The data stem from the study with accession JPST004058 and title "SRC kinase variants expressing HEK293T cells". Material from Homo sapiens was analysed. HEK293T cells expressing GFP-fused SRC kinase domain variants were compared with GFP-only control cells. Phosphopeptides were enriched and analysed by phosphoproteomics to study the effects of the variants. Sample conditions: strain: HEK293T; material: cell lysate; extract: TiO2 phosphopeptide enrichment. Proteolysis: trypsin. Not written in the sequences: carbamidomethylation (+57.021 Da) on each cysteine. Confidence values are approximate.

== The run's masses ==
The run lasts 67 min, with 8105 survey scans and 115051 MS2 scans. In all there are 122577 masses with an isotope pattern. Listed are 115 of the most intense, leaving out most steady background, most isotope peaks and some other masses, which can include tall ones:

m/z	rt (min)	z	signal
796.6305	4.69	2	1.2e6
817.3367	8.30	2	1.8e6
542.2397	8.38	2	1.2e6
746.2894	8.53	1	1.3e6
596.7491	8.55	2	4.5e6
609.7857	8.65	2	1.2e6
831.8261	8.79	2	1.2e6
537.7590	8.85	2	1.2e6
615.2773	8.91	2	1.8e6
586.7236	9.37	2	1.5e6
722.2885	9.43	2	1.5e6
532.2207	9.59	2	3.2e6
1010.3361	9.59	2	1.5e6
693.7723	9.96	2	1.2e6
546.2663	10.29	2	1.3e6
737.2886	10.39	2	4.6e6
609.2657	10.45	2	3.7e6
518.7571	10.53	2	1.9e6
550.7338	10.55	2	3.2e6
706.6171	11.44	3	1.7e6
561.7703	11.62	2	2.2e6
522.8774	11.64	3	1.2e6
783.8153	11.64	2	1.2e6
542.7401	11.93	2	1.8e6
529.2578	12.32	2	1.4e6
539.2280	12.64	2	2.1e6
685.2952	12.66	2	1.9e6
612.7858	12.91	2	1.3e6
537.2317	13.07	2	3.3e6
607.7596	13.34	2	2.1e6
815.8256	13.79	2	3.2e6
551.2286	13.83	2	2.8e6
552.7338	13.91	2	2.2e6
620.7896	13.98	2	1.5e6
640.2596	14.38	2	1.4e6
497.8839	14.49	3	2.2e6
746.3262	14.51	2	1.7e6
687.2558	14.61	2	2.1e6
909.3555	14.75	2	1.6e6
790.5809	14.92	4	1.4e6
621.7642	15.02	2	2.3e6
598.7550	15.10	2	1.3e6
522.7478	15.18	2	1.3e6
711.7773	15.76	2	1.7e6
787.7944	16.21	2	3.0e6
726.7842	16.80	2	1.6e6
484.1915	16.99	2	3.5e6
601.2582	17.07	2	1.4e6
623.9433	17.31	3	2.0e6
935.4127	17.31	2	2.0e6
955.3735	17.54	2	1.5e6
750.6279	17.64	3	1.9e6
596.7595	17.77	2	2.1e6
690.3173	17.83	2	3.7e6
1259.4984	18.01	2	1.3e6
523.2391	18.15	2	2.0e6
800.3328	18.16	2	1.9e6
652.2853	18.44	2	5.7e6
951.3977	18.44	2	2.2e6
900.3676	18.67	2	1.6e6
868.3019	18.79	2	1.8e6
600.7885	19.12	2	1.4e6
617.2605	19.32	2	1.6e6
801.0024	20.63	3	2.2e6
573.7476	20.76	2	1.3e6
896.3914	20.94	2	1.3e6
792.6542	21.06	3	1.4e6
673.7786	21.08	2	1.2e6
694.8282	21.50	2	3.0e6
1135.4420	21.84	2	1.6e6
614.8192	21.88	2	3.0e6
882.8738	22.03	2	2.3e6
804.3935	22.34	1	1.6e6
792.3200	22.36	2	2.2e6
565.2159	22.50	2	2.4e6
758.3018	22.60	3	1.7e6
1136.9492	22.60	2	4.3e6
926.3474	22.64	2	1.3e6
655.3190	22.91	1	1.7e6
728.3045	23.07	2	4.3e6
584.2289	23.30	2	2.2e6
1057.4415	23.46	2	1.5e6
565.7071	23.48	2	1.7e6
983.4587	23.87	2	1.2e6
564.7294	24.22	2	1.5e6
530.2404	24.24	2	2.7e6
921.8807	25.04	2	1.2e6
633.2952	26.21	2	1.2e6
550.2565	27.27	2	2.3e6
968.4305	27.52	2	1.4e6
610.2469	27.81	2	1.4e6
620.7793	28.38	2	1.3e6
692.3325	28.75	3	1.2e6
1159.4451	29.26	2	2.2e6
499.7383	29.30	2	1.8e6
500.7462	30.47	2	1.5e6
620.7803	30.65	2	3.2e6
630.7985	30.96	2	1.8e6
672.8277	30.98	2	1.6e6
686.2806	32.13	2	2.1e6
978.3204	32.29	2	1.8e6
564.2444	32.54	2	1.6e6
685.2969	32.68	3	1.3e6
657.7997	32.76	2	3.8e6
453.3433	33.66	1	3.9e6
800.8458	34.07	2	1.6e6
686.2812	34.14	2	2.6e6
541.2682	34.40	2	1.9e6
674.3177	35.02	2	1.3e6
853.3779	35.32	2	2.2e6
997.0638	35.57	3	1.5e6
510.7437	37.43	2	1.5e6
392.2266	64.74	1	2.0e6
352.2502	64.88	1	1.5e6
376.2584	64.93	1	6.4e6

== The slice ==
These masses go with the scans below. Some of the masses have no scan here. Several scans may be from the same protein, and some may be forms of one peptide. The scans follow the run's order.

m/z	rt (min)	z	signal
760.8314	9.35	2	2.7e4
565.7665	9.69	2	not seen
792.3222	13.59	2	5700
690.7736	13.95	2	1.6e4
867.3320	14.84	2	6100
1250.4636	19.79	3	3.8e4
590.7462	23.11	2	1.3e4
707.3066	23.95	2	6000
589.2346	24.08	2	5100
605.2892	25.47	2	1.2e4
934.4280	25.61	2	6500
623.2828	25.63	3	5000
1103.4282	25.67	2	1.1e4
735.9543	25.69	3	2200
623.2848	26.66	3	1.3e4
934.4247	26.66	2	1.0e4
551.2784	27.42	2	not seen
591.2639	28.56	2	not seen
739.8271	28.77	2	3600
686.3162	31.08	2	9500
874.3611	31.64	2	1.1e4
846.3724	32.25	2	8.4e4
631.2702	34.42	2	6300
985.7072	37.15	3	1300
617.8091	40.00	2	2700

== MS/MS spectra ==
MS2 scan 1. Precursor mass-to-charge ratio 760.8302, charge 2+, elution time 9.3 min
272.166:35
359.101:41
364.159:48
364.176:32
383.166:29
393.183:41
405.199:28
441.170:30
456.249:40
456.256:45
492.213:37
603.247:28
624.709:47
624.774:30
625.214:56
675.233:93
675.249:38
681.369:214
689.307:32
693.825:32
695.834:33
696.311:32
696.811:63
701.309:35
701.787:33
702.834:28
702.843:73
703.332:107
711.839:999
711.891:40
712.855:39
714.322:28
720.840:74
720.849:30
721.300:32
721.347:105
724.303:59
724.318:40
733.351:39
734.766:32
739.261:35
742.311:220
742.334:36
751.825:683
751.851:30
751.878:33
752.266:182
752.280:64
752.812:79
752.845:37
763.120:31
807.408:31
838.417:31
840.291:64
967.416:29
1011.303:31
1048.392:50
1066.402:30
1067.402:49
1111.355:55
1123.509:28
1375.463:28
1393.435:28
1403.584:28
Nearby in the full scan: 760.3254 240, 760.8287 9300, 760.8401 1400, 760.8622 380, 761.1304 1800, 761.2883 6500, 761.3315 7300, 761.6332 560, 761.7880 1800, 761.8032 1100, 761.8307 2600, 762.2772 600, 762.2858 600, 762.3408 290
Matched peaks: 456.256 y4 | 681.369 y6 | 696.311 y12²⁺ | 840.291 b7 | 383.166 b3-H2O | 441.170 b4-NH3 | 742.311 b7-H3PO4 | 967.416 b9-H3PO4 | 1048.392 b9-NH3 | 624.774 b12-H3PO4²⁺ | 711.839 precursor-H3PO4²⁺ | 751.825 precursor-H2O²⁺
Likeliest peptide: ERDGQSS[+79.9663]PQPSPR, probability 75%; ERDGQS[+79.9663]SPQPSPR, probability 10%

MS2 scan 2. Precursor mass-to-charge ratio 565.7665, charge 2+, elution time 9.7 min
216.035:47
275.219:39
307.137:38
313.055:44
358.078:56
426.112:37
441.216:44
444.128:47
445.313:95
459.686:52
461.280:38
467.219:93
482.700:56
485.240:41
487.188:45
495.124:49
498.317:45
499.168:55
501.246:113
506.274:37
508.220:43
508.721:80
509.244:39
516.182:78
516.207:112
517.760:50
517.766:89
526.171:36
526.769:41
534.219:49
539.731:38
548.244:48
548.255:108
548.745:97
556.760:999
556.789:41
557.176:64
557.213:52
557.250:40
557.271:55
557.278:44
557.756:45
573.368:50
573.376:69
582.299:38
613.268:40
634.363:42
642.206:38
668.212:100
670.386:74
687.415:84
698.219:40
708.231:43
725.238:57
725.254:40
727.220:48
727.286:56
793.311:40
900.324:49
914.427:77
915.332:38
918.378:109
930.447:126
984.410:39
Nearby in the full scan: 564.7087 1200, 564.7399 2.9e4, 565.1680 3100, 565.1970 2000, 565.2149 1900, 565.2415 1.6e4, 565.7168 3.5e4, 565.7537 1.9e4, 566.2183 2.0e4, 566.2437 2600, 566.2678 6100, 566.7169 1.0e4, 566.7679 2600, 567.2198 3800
Matched peaks: 445.313 y4 | 573.368 y5 | 687.415 y6 | 930.447 y7 | 501.246 y8²⁺ | 984.410 b8 | 670.386 y6-NH3 | 426.112 b3-H2O | 668.212 b5-H2O | 725.238 b6-H2O | 556.760 precursor-H2O²⁺ | 557.250 precursor-NH3²⁺ | 557.176 internal-AY[+79.9663]NQ | 557.756 precursor-NH3²⁺ 13C
Likeliest peptide: EAY[+79.9663]NQGLKK, probability 99%

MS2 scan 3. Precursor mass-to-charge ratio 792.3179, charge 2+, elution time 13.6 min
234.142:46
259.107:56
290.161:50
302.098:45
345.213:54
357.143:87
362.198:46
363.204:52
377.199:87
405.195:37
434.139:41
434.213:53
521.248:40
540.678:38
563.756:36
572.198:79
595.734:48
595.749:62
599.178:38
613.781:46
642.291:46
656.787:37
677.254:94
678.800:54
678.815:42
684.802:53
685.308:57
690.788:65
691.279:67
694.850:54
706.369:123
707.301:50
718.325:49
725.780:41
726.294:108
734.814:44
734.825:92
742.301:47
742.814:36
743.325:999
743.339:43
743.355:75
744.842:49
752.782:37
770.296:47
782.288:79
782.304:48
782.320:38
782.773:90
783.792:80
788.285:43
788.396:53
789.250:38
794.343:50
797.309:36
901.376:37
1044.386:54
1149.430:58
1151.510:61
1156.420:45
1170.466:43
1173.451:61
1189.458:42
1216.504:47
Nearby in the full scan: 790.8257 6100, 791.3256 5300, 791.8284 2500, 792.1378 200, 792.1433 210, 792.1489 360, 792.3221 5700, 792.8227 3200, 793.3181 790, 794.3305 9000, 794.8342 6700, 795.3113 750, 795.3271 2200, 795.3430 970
Matched peaks: nothing assigned
Likeliest peptide: not identified

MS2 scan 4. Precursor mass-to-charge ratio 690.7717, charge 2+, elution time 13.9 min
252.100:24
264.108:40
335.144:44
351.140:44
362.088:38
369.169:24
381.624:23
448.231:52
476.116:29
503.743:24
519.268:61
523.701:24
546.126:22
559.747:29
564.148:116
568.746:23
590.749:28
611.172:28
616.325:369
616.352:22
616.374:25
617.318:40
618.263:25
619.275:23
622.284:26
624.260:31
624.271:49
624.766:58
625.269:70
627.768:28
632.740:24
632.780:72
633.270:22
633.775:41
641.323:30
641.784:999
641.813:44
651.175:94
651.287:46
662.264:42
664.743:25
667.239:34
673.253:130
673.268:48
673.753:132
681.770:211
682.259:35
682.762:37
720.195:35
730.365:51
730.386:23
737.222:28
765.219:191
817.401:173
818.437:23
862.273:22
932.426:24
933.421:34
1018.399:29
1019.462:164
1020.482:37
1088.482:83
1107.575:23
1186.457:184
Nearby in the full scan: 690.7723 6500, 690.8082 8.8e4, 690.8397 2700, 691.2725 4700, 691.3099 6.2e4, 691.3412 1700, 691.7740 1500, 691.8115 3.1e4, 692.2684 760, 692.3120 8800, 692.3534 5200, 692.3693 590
Matched peaks: 335.144 y2 | 448.231 y3 | 519.268 y4 | 616.325 y5 | 730.365 y6 | 817.401 y7 | 932.426 y8 | 1019.462 y9 | 1186.457 y10 | 662.264 y11²⁺ | 362.088 b3 | 564.148 b5 | 651.175 b6 | 765.219 b7 | 862.273 b8 | 523.701 b10²⁺ | 1088.482 y10-H3PO4 | 264.108 b3-H3PO4 | 351.140 b4-H3PO4 | 546.126 b5-H2O | 667.239 b7-H3PO4 | 737.222 a7 | 641.784 precursor-H3PO4²⁺ | 681.770 precursor-H2O²⁺ | 682.259 precursor-NH3²⁺ | 682.762 precursor-NH3²⁺ 13C
Likeliest peptide: GHS[+79.9663]SDSNPAICR, probability 99%

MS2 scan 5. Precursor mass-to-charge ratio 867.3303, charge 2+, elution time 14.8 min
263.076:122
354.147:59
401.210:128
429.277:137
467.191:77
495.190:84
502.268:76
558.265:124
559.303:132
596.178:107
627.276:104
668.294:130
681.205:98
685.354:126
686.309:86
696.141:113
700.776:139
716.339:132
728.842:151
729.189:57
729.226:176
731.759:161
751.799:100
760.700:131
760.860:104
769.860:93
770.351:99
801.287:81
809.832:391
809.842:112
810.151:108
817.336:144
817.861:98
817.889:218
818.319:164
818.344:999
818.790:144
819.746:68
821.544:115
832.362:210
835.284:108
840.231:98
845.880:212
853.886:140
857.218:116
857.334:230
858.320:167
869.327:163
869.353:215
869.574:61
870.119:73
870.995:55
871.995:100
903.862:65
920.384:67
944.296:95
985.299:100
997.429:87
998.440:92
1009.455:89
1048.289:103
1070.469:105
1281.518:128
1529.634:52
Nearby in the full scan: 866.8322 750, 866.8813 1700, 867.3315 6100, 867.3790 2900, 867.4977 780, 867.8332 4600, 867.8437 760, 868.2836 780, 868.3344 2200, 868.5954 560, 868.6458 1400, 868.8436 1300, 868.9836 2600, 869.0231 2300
Matched peaks: 401.210 y3 | 502.268 y4 | 997.429 y8 | 495.190 b5-H3PO4 | 818.344 precursor-H3PO4²⁺ | 858.320 precursor-H2O²⁺ | 998.440 y8 13C
Likeliest peptide: HSNSS[+79.9663]SGS[+79.9663]LTNTPER, probability 10%; HSNS[+79.9663]SSGS[+79.9663]LTNTPER, probability 10%; HS[+79.9663]NSSSGS[+79.9663]LTNTPER, probability 10%; HSNSSS[+79.9663]GS[+79.9663]LTNTPER, probability 5%

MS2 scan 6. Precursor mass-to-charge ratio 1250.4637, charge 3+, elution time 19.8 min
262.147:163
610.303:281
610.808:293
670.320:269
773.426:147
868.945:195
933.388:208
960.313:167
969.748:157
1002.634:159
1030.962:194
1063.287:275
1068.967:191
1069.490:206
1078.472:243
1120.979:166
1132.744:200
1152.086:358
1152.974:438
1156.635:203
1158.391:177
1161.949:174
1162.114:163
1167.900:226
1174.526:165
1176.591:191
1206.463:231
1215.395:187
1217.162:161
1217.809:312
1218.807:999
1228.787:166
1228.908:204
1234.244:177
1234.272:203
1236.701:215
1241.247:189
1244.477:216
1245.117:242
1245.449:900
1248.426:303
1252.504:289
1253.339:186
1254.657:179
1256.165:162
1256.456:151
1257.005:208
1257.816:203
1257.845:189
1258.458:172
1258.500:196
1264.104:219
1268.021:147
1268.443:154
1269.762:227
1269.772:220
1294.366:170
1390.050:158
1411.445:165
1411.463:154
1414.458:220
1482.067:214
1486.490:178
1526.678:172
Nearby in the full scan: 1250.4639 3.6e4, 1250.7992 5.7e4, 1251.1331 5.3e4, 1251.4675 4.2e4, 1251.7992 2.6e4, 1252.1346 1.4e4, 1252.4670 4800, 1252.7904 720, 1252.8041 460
Matched peaks: 262.147 y2 | 773.426 y7 | 610.303 y12²⁺ | 1068.967 y20²⁺ | 1258.500 y23-H2O²⁺ | 1217.809 precursor-H3PO4³⁺ | 1244.477 precursor-H2O³⁺ | 610.808 y12²⁺ 13C
Likeliest peptide: NS[+79.9663]CQDSEADEETS[+79.9663]PGFDEQEDGSSSQTANKPSR, probability 20%; NSCQDS[+79.9663]EADEETS[+79.9663]PGFDEQEDGSSSQTANKPSR, probability 15%; NSCQDSEADEET[+79.9663]S[+79.9663]PGFDEQEDGSSSQTANKPSR, probability 5%; NS[+79.9663]CQDS[+79.9663]EADEETSPGFDEQEDGSSSQTANKPSR, probability 5%

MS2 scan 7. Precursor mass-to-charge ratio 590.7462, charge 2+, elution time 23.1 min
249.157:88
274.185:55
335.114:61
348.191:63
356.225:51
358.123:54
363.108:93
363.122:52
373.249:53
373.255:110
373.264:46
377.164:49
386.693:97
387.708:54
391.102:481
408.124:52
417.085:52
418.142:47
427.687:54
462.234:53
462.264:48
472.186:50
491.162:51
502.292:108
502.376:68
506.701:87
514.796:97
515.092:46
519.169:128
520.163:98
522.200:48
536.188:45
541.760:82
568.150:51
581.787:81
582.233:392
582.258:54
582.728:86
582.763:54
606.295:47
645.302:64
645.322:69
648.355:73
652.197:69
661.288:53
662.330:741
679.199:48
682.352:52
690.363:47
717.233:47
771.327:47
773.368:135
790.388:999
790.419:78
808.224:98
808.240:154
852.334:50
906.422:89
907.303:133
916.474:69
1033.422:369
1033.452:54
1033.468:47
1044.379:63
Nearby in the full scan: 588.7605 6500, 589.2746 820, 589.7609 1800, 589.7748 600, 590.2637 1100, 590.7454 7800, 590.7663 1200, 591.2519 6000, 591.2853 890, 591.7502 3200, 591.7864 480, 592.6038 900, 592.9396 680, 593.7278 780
Matched peaks: 274.185 y2 | 373.255 y3 | 502.292 y4 | 662.330 y5 | 790.388 y6 | 1033.422 y7 | 391.102 b2 | 519.169 b3 | 679.199 b4 | 808.240 b5 | 907.303 b6 | 356.225 y3-NH3 | 645.302 y5-NH3 | 773.368 y6-NH3 | 386.693 y6-H2O²⁺ | 363.108 a2 | 491.162 a3 | 541.760 precursor-H3PO4²⁺ | 582.233 precursor-NH3²⁺ | 418.142 internal-QCE
Likeliest peptide: FY[+79.9663]QCEVVR, probability 99%

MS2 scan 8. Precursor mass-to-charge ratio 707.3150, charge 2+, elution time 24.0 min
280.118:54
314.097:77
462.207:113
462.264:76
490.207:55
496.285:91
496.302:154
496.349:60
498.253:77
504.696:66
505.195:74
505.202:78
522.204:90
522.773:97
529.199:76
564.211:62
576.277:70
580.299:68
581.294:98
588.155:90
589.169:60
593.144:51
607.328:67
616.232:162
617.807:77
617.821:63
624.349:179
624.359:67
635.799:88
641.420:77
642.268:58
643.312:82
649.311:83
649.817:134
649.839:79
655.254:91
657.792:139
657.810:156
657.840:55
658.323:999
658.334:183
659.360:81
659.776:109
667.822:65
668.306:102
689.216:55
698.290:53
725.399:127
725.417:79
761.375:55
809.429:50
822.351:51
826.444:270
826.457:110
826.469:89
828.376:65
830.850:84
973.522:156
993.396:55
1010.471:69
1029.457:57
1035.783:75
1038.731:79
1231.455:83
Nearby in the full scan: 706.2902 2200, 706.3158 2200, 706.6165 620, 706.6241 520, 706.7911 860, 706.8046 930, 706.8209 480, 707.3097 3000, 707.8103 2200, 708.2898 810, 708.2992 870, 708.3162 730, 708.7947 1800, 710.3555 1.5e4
Matched peaks: 496.302 y4 | 624.359 y5 | 725.399 y6 | 826.457 y7 | 973.522 y8 | 522.773 y9²⁺ | 580.299 y10²⁺ | 689.216 b6 | 607.328 y5-NH3 | 809.429 y7-NH3 | 658.323 precursor-H3PO4²⁺
Likeliest peptide: SS[+79.9663]DAFTTQHALR, probability 55%; S[+79.9663]SDAFTTQHALR, probability 40%

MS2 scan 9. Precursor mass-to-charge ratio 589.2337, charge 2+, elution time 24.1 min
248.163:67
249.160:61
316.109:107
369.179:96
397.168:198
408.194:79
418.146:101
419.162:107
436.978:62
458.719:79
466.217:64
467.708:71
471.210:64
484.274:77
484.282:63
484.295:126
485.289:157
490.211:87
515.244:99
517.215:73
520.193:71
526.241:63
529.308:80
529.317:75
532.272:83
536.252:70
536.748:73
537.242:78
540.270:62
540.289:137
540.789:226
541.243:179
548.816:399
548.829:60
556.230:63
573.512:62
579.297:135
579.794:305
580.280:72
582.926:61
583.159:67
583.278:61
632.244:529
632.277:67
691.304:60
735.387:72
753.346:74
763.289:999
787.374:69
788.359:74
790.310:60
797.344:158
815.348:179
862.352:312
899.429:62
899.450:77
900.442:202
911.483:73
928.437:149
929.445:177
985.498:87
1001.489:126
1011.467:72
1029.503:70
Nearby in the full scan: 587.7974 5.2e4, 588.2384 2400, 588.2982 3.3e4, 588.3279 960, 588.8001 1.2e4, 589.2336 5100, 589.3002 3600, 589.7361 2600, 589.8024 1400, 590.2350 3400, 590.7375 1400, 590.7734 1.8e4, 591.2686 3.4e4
Matched peaks: 418.146 y2 | 517.215 y3 | 632.244 y4 | 763.289 y5 | 862.352 y6 | 316.109 b3 | 397.168 b4-H2O
Likeliest peptide: EGEVMDVY[+79.9663]R, probability 99%

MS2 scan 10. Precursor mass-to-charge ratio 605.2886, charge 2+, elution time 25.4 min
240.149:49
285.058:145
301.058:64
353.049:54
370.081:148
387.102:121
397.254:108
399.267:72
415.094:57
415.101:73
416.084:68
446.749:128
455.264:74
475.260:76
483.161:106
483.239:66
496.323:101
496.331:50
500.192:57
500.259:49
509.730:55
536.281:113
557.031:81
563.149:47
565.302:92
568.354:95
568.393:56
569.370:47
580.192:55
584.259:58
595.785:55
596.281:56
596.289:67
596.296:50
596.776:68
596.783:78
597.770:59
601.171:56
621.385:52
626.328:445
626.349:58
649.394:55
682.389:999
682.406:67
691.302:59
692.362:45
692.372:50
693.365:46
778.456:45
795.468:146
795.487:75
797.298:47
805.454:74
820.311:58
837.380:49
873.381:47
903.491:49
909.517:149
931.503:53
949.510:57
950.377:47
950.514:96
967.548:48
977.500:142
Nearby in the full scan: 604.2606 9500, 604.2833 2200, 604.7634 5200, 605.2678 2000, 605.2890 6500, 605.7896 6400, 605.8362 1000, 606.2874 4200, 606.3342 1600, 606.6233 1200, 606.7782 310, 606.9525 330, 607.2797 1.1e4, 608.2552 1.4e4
Matched peaks: 397.254 y3 | 496.323 y4 | 682.389 y6 | 795.468 y7 | 909.517 y8 | 455.264 y8²⁺ | 301.058 b2 | 415.101 b3 | 950.377 b8 | 778.456 y7-NH3 | 446.749 y8-NH3²⁺ | 949.510 y9-NH3 | 475.260 y9-NH3²⁺ | 387.102 a3 | 596.281 precursor-H2O²⁺ | 596.776 precursor-NH3²⁺
Likeliest peptide: Y[+79.9663]GNIDAVHLK, probability 99%

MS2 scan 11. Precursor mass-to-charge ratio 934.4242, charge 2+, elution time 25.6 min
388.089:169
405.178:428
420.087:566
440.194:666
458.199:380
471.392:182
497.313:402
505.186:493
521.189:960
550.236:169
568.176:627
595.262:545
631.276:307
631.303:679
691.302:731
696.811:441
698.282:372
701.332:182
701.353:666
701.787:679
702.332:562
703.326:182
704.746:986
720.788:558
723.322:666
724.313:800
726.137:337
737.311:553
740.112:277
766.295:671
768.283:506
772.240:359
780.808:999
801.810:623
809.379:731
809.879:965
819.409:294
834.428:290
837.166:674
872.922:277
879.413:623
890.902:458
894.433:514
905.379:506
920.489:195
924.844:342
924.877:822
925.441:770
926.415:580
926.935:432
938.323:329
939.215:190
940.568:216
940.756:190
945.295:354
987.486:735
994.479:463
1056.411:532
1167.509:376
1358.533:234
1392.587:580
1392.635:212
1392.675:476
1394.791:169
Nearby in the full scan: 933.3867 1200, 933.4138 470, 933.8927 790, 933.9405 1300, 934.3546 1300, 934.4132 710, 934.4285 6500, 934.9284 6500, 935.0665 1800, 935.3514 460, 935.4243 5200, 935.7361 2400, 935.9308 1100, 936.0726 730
Matched peaks: 631.276 y5 | 1167.509 y10 | 1392.635 y13 | 696.811 y13²⁺ | 809.379 y16²⁺ | 890.902 y17²⁺ | 405.178 b4 | 701.332 b8 | 994.479 b11 | 723.322 y14-H2O²⁺ | 458.199 b5-H2O | 809.879 y16²⁺ 13C
Likeliest peptide: SYGPAPGAGHVQDY[+79.9663]GALK, probability 90%

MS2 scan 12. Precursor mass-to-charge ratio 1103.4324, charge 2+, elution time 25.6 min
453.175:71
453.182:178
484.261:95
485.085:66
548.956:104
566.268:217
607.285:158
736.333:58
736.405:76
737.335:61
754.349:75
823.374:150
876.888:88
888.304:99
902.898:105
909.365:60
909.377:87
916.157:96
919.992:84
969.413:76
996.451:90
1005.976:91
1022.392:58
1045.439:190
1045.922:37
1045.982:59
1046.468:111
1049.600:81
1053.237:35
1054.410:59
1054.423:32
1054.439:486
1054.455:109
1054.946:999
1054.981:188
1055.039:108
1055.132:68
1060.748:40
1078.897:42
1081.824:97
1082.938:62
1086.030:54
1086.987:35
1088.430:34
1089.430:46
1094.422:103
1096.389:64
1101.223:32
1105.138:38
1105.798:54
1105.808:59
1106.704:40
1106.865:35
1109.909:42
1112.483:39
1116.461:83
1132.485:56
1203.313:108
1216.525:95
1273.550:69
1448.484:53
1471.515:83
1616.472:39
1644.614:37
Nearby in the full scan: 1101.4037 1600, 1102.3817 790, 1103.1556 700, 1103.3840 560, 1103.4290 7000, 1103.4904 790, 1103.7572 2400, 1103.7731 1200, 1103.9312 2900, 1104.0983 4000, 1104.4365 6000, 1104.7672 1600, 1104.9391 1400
Matched peaks: 607.285 y5 | 736.333 y6 | 453.182 b4 | 566.268 b5 | 754.349 b7 | 737.335 b7-NH3 | 823.374 b8-H3PO4 | 1054.439 precursor-H3PO4²⁺ | 1094.422 precursor-H2O²⁺ | 1054.946 precursor-H3PO4²⁺ 13C
Likeliest peptide: HNSNITSS[+79.9663]PLS[+79.9663]GDENNMTK, probability 85%

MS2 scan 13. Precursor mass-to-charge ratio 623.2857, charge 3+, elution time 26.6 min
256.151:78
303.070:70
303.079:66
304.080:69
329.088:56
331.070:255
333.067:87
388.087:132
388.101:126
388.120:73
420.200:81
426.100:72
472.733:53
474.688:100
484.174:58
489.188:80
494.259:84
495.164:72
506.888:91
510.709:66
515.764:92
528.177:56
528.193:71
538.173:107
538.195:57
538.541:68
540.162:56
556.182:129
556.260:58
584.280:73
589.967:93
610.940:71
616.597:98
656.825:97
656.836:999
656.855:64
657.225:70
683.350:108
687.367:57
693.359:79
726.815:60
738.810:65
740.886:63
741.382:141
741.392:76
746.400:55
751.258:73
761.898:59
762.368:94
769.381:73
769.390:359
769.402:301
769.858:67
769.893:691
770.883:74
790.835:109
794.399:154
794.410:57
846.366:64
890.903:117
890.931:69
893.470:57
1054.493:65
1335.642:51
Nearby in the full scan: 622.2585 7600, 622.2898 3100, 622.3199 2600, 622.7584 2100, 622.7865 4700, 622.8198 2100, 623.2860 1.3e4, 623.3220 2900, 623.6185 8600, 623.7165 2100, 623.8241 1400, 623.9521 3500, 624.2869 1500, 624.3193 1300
Matched peaks: 794.399 y7 | 893.470 y8 | 515.764 y9²⁺ | 656.836 y13²⁺ | 740.886 y15²⁺ | 494.259 y15³⁺ | 769.390 y16²⁺ | 890.903 y17²⁺ | 331.070 b2 | 388.087 b3 | 556.182 b5 | 683.350 y14-H2O²⁺ | 538.173 b5-H2O | 303.070 a2 | 420.200 internal-PGAGH | 741.392 y15²⁺ 13C
Likeliest peptide: SY[+79.9663]GPAPGAGHVQDYGALK, probability 90%

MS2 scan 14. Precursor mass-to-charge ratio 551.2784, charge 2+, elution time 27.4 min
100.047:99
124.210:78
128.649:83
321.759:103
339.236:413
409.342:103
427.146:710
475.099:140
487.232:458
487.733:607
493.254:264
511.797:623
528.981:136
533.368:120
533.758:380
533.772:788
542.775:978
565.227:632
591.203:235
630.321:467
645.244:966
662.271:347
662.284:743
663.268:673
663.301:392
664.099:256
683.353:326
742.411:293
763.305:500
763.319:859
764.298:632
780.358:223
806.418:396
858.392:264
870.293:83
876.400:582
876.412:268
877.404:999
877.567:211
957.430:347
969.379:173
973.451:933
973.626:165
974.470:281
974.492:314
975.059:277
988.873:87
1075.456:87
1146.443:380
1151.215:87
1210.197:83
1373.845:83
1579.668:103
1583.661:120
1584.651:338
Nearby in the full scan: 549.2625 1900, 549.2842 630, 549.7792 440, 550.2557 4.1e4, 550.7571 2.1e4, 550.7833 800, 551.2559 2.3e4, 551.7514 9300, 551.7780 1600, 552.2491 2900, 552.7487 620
Matched peaks: 565.227 y3 | 662.271 y4 | 763.319 y5 | 876.400 y6 | 973.451 y7 | 487.232 y7²⁺ | 339.236 b3 | 780.358 b6 | 645.244 y4-NH3 | 858.392 y6-H2O | 542.775 precursor-NH3²⁺
Likeliest peptide: KPLTPY[+79.9663]FR, probability 99%

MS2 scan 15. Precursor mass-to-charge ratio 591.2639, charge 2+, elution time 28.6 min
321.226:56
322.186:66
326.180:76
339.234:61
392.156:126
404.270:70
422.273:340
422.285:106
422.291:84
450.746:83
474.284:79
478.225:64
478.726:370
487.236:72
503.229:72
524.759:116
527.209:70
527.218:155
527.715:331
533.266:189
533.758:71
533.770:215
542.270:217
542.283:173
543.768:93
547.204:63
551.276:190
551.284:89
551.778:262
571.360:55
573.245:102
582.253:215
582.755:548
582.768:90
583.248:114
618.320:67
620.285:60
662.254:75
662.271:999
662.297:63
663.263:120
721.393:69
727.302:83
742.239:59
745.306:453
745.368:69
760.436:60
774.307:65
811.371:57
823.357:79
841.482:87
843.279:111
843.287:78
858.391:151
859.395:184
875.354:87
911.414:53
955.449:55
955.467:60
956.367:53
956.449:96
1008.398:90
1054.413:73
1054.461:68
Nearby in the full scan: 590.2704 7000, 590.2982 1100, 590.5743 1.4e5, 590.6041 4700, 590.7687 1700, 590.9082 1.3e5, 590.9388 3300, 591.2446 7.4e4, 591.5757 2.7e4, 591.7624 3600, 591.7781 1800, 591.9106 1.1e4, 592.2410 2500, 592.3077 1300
Against scan 14, the neutral mass is about 79.97 Da heavier. The peaks in common include scan 14's b3 and y4. Shifted by that mass, divided by the ion's charge: scan 14's y5 to 843.287, y6 to 956.367, y7²⁺ to 527.218.
Matched peaks: 322.186 y2 | 662.271 y4 | 843.287 y5 | 956.367 y6 | 527.218 y7²⁺ | 339.234 b3 | 547.204 y3-H2O | 745.306 y5-H3PO4 | 858.391 y6-H3PO4 | 955.449 y7-H3PO4 | 478.225 y7-H3PO4²⁺ | 321.226 b3-H2O | 422.273 b4-H3PO4 | 503.229 b4-NH3 | 542.270 precursor-H3PO4²⁺ | 582.253 precursor-H2O²⁺ | 582.755 precursor-NH3²⁺ | 392.156 internal-PLT[+79.9663]
Likeliest peptide: KPLT[+79.9663]PY[+79.9663]FR, probability 99%

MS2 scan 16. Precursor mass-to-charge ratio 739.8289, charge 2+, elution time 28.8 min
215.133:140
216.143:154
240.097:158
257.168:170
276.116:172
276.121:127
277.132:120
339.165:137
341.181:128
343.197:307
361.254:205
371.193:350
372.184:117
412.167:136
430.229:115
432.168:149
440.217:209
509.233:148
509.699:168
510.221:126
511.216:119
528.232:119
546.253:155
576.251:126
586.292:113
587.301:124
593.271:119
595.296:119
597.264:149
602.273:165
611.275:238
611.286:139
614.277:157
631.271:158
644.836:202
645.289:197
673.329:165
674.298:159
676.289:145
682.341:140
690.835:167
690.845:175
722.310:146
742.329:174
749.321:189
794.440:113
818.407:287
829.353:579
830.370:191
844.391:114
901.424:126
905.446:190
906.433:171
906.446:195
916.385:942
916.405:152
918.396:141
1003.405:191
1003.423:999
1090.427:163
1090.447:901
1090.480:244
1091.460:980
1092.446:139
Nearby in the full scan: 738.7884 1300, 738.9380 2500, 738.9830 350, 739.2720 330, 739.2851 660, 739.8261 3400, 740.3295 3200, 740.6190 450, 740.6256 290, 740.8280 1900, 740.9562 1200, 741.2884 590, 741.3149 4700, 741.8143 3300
Matched peaks: 611.275 y5 | 742.329 y6 | 829.353 y7 | 916.385 y8 | 1003.423 y9 | 1090.447 y10 | 602.273 y11²⁺ | 276.121 b3 | 593.271 y5-H2O | 818.407 y8-H3PO4 | 905.446 y9-H3PO4 | 371.193 b4-H2O | 690.835 precursor-H3PO4²⁺ | 906.446 y9-H3PO4 13C | 1091.460 y10 13C
Likeliest peptide: SSTLSSSSMSLS[+79.9663]PK, probability 90%; SSTLSSSSMS[+79.9663]LSPK, probability 5%

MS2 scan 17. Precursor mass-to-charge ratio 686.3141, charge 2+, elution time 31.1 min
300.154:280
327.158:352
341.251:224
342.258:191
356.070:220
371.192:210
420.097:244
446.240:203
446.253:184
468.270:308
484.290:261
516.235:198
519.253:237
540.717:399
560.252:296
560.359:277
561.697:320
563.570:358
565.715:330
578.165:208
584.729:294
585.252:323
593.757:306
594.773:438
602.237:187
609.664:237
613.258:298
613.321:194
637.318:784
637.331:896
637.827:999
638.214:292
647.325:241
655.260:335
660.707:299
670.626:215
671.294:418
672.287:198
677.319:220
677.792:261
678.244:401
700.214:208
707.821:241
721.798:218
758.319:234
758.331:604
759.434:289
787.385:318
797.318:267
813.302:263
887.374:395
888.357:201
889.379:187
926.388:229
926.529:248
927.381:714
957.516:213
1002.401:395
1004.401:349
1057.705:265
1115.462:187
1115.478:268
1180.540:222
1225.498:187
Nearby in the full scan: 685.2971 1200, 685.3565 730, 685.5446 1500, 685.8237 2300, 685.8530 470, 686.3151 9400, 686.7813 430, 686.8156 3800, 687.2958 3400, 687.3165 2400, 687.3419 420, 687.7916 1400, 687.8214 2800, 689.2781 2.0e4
Matched peaks: 446.240 y4 | 700.214 b5 | 813.302 b6 | 926.388 b7 | 1225.498 b10 | 613.258 b10²⁺ | 957.516 y9-H3PO4 | 602.237 b5-H3PO4 | 637.318 precursor-H3PO4²⁺ | 677.319 precursor-H2O²⁺ | 677.792 precursor-NH3²⁺
Likeliest peptide: RCSS[+79.9663]ELLPMAK, probability 50%; RCS[+79.9663]SELLPMAK, probability 45%

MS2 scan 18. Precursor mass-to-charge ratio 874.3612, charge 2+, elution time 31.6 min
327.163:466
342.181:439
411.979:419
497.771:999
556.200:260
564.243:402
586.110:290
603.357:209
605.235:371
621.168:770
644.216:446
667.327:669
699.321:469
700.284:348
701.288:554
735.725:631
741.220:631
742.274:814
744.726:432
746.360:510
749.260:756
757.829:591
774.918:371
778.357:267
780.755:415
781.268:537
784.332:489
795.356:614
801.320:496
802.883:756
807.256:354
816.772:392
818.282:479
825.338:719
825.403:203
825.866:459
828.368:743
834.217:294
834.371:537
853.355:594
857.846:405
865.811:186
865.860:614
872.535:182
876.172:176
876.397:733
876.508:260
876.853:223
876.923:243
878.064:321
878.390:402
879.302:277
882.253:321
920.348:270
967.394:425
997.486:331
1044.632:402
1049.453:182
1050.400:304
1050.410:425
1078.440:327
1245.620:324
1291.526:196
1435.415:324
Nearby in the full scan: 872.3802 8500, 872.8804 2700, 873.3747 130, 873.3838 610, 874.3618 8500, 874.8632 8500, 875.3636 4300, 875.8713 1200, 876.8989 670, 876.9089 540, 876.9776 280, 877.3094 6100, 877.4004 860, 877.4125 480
Matched peaks: 699.321 y5 | 828.368 y6 | 564.243 b4 | 807.256 b5 | 920.348 b6 | 865.860 precursor-NH3²⁺
Likeliest peptide: YREDY[+79.9663]IEPALY[+79.9663]R, probability 70%; Y[+79.9663]REDYIEPALY[+79.9663]R, probability 15%

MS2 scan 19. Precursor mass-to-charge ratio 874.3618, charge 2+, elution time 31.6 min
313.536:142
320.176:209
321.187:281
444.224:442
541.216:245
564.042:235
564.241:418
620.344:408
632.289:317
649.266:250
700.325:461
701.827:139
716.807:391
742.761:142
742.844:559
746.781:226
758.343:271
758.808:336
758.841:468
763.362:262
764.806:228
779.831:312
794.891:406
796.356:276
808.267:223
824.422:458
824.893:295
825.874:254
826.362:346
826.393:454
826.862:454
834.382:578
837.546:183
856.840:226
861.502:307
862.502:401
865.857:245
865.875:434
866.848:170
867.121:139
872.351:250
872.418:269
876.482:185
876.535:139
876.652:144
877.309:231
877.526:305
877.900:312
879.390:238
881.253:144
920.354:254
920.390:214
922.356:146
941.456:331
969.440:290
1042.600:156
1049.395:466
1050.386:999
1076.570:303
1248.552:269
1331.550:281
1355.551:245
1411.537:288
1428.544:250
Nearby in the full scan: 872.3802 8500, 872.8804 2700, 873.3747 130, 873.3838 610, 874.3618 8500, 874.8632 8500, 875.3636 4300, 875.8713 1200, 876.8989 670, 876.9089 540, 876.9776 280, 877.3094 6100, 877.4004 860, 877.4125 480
Matched peaks: 941.456 y7 | 1428.544 y10 | 320.176 b2 | 564.241 b4 | 920.354 b6 | 1049.395 b7 | 1411.537 y10-NH3 | 865.857 precursor-NH3²⁺
Likeliest peptide: YREDY[+79.9663]IEPALY[+79.9663]R, probability 90%

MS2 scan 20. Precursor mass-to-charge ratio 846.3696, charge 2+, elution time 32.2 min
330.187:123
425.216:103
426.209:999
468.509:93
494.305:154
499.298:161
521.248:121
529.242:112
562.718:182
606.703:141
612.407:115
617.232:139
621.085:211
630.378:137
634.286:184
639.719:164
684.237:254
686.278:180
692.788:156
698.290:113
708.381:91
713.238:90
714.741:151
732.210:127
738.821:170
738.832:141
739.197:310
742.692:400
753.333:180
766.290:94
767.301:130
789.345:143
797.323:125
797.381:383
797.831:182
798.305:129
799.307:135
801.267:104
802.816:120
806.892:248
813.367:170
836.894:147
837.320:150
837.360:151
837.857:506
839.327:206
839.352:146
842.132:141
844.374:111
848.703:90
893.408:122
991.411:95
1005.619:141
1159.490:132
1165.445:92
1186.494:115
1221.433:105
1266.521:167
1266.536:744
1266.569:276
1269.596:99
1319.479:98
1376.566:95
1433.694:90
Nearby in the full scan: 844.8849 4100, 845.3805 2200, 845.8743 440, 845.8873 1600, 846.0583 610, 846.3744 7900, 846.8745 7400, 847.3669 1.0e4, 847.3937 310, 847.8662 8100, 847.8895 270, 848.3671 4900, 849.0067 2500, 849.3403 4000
Matched peaks: 499.298 y4 | 1266.536 y9 | 426.209 b4 | 766.290 b6 | 837.320 b7 | 797.381 precursor-H3PO4²⁺ | 837.360 precursor-H2O²⁺ | 837.857 precursor-NH3²⁺
Likeliest peptide: GRPDPY[+79.9663]AY[+79.9663]IPLNR, probability 90%

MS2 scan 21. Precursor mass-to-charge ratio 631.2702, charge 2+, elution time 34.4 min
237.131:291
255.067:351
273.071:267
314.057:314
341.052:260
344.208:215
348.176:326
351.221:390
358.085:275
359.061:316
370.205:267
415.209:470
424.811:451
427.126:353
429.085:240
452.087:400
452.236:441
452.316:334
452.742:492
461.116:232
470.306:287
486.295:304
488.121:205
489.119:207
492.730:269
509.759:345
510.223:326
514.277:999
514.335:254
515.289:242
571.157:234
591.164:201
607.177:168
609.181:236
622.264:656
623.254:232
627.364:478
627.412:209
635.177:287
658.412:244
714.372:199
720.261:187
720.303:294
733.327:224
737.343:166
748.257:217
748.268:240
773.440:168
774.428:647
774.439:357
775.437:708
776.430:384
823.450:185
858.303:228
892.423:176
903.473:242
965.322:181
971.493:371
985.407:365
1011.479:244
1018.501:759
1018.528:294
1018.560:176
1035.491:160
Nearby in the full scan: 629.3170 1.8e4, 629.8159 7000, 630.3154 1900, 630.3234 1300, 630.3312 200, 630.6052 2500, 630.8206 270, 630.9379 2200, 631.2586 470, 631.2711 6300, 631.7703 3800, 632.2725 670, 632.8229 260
Matched peaks: 415.209 y3 | 514.277 y4 | 627.364 y5 | 774.428 y6 | 903.473 y7 | 452.236 y7²⁺ | 1018.501 y8 | 509.759 y8²⁺ | 359.061 b2 | 635.177 b4 | 748.257 b5 | 341.052 b2-H2O | 607.177 a4 | 720.261 a5 | 622.264 precursor-H2O²⁺ | 452.742 y7²⁺ 13C
Likeliest peptide: Y[+79.9663]DEFLVHMK, probability 99%

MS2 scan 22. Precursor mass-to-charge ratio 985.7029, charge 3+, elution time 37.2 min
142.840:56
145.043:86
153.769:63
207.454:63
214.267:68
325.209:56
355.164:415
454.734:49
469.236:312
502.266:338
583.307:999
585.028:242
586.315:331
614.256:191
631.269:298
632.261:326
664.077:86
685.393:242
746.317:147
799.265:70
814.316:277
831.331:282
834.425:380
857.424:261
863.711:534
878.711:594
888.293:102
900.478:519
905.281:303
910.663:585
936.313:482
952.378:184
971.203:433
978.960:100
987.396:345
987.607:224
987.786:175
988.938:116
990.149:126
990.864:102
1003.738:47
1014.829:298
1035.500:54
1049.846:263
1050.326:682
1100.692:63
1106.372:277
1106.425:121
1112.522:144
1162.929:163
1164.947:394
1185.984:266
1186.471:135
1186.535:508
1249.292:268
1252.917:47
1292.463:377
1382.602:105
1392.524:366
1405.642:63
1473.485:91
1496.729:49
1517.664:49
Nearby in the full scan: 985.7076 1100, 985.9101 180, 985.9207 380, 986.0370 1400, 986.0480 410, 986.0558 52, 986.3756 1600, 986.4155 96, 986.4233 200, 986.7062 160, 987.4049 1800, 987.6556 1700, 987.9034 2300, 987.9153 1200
Matched peaks: 1049.846 y16²⁺ | 1106.372 y17²⁺ | 1162.929 y18²⁺ | 631.269 b6 | 857.424 b8 | 355.164 b4-H2O | 1112.522 b11-H3PO4
Likeliest peptide: GDSIEEILADS[+79.9663]EDEEDNEEEERS[+79.9663]R, probability 60%

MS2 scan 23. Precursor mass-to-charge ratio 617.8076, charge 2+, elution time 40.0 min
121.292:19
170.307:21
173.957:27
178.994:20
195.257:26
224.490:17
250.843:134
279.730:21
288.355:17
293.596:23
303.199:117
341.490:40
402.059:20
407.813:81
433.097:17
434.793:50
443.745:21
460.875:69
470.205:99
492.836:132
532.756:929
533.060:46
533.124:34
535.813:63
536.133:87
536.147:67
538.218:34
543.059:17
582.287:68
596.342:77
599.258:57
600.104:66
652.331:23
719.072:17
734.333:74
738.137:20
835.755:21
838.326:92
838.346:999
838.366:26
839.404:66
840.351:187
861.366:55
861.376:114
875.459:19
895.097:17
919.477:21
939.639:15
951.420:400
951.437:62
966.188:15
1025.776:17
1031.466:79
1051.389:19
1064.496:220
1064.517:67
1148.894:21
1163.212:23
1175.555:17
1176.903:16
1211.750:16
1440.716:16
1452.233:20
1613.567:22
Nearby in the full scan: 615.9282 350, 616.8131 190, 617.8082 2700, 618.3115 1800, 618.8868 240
Matched peaks: 303.199 y3 | 838.346 y6 | 951.420 y7 | 1064.496 y8 | 532.756 y8²⁺ | 582.287 y9²⁺ | 1031.466 b8 | 470.205 internal-LLY[+79.9663]
Likeliest peptide: AVLLY[+79.9663]EYVGK, probability 60%; AVLLYEY[+79.9663]VGK, probability 30%

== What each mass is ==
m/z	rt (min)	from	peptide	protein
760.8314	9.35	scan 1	ERDGQSS[+79.9663]PQPSPR (site uncertain)	CARMIL1
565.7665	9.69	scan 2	EAY[+79.9663]NQGLKK	PRPF6
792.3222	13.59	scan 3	unknown	-
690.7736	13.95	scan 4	GHS[+79.9663]SDSNPAICR	RRP12
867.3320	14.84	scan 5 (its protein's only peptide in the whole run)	HSNSS[+79.9663]SGS[+79.9663]LTNTPER (only a guess)	MFSD14B, if the peptide is right (rests on one peptide)
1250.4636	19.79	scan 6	NS[+79.9663]CQDSEADEETS[+79.9663]PGFDEQEDGSSSQTANKPSR (only a guess)	PARG, if the peptide is right
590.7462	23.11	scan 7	FY[+79.9663]QCEVVR	KDM4A
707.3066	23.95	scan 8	SS[+79.9663]DAFTTQHALR (site uncertain)	KIF4A
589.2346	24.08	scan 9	EGEVMDVY[+79.9663]R	IKZF3
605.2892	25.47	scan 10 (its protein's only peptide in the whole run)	Y[+79.9663]GNIDAVHLK	GLDC (rests on one peptide)
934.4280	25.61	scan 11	SYGPAPGAGHVQDY[+79.9663]GALK	AIMP2
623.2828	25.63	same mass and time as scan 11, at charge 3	SYGPAPGAGHVQDY[+79.9663]GALK	AIMP2
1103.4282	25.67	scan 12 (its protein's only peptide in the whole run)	HNSNITSS[+79.9663]PLS[+79.9663]GDENNMTK	ARHGAP11A (rests on one peptide)
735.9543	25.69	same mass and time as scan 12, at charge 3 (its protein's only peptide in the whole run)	HNSNITSS[+79.9663]PLS[+79.9663]GDENNMTK	ARHGAP11A (rests on one peptide)
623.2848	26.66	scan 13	SY[+79.9663]GPAPGAGHVQDYGALK	AIMP2
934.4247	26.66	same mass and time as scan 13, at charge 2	SY[+79.9663]GPAPGAGHVQDYGALK	AIMP2
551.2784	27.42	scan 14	KPLTPY[+79.9663]FR	UBTF
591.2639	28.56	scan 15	KPLT[+79.9663]PY[+79.9663]FR	UBTF
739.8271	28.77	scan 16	SSTLSSSSMSLS[+79.9663]PK (site uncertain)	TBX3
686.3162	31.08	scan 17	RCSS[+79.9663]ELLPMAK (site uncertain)	PRR14L
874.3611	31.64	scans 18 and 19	YREDY[+79.9663]IEPALY[+79.9663]R	KDM4A
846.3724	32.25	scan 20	GRPDPY[+79.9663]AY[+79.9663]IPLNR	RRP12
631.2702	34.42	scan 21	Y[+79.9663]DEFLVHMK	GPATCH1
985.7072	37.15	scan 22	GDSIEEILADS[+79.9663]EDEEDNEEEERS[+79.9663]R (uncertain)	RRP12, if the peptide is right
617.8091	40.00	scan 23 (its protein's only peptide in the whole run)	AVLLY[+79.9663]EYVGK (site uncertain)	NATD1 (rests on one peptide)

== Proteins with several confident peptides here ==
- Scans 4 and 20: 2 peptides of RRP12-like protein (RRP12, Q5JTH9). These scans cover residues 21-32 and 1246-1258 of its 1297 residues. Scan 22 may belong here too.
- Scans 7, 18 and 19: 2 peptides of Lysine-specific demethylase 4A (KDM4A, O75164). These scans cover residues 914-921 and 1049-1060 of its 1064 residues.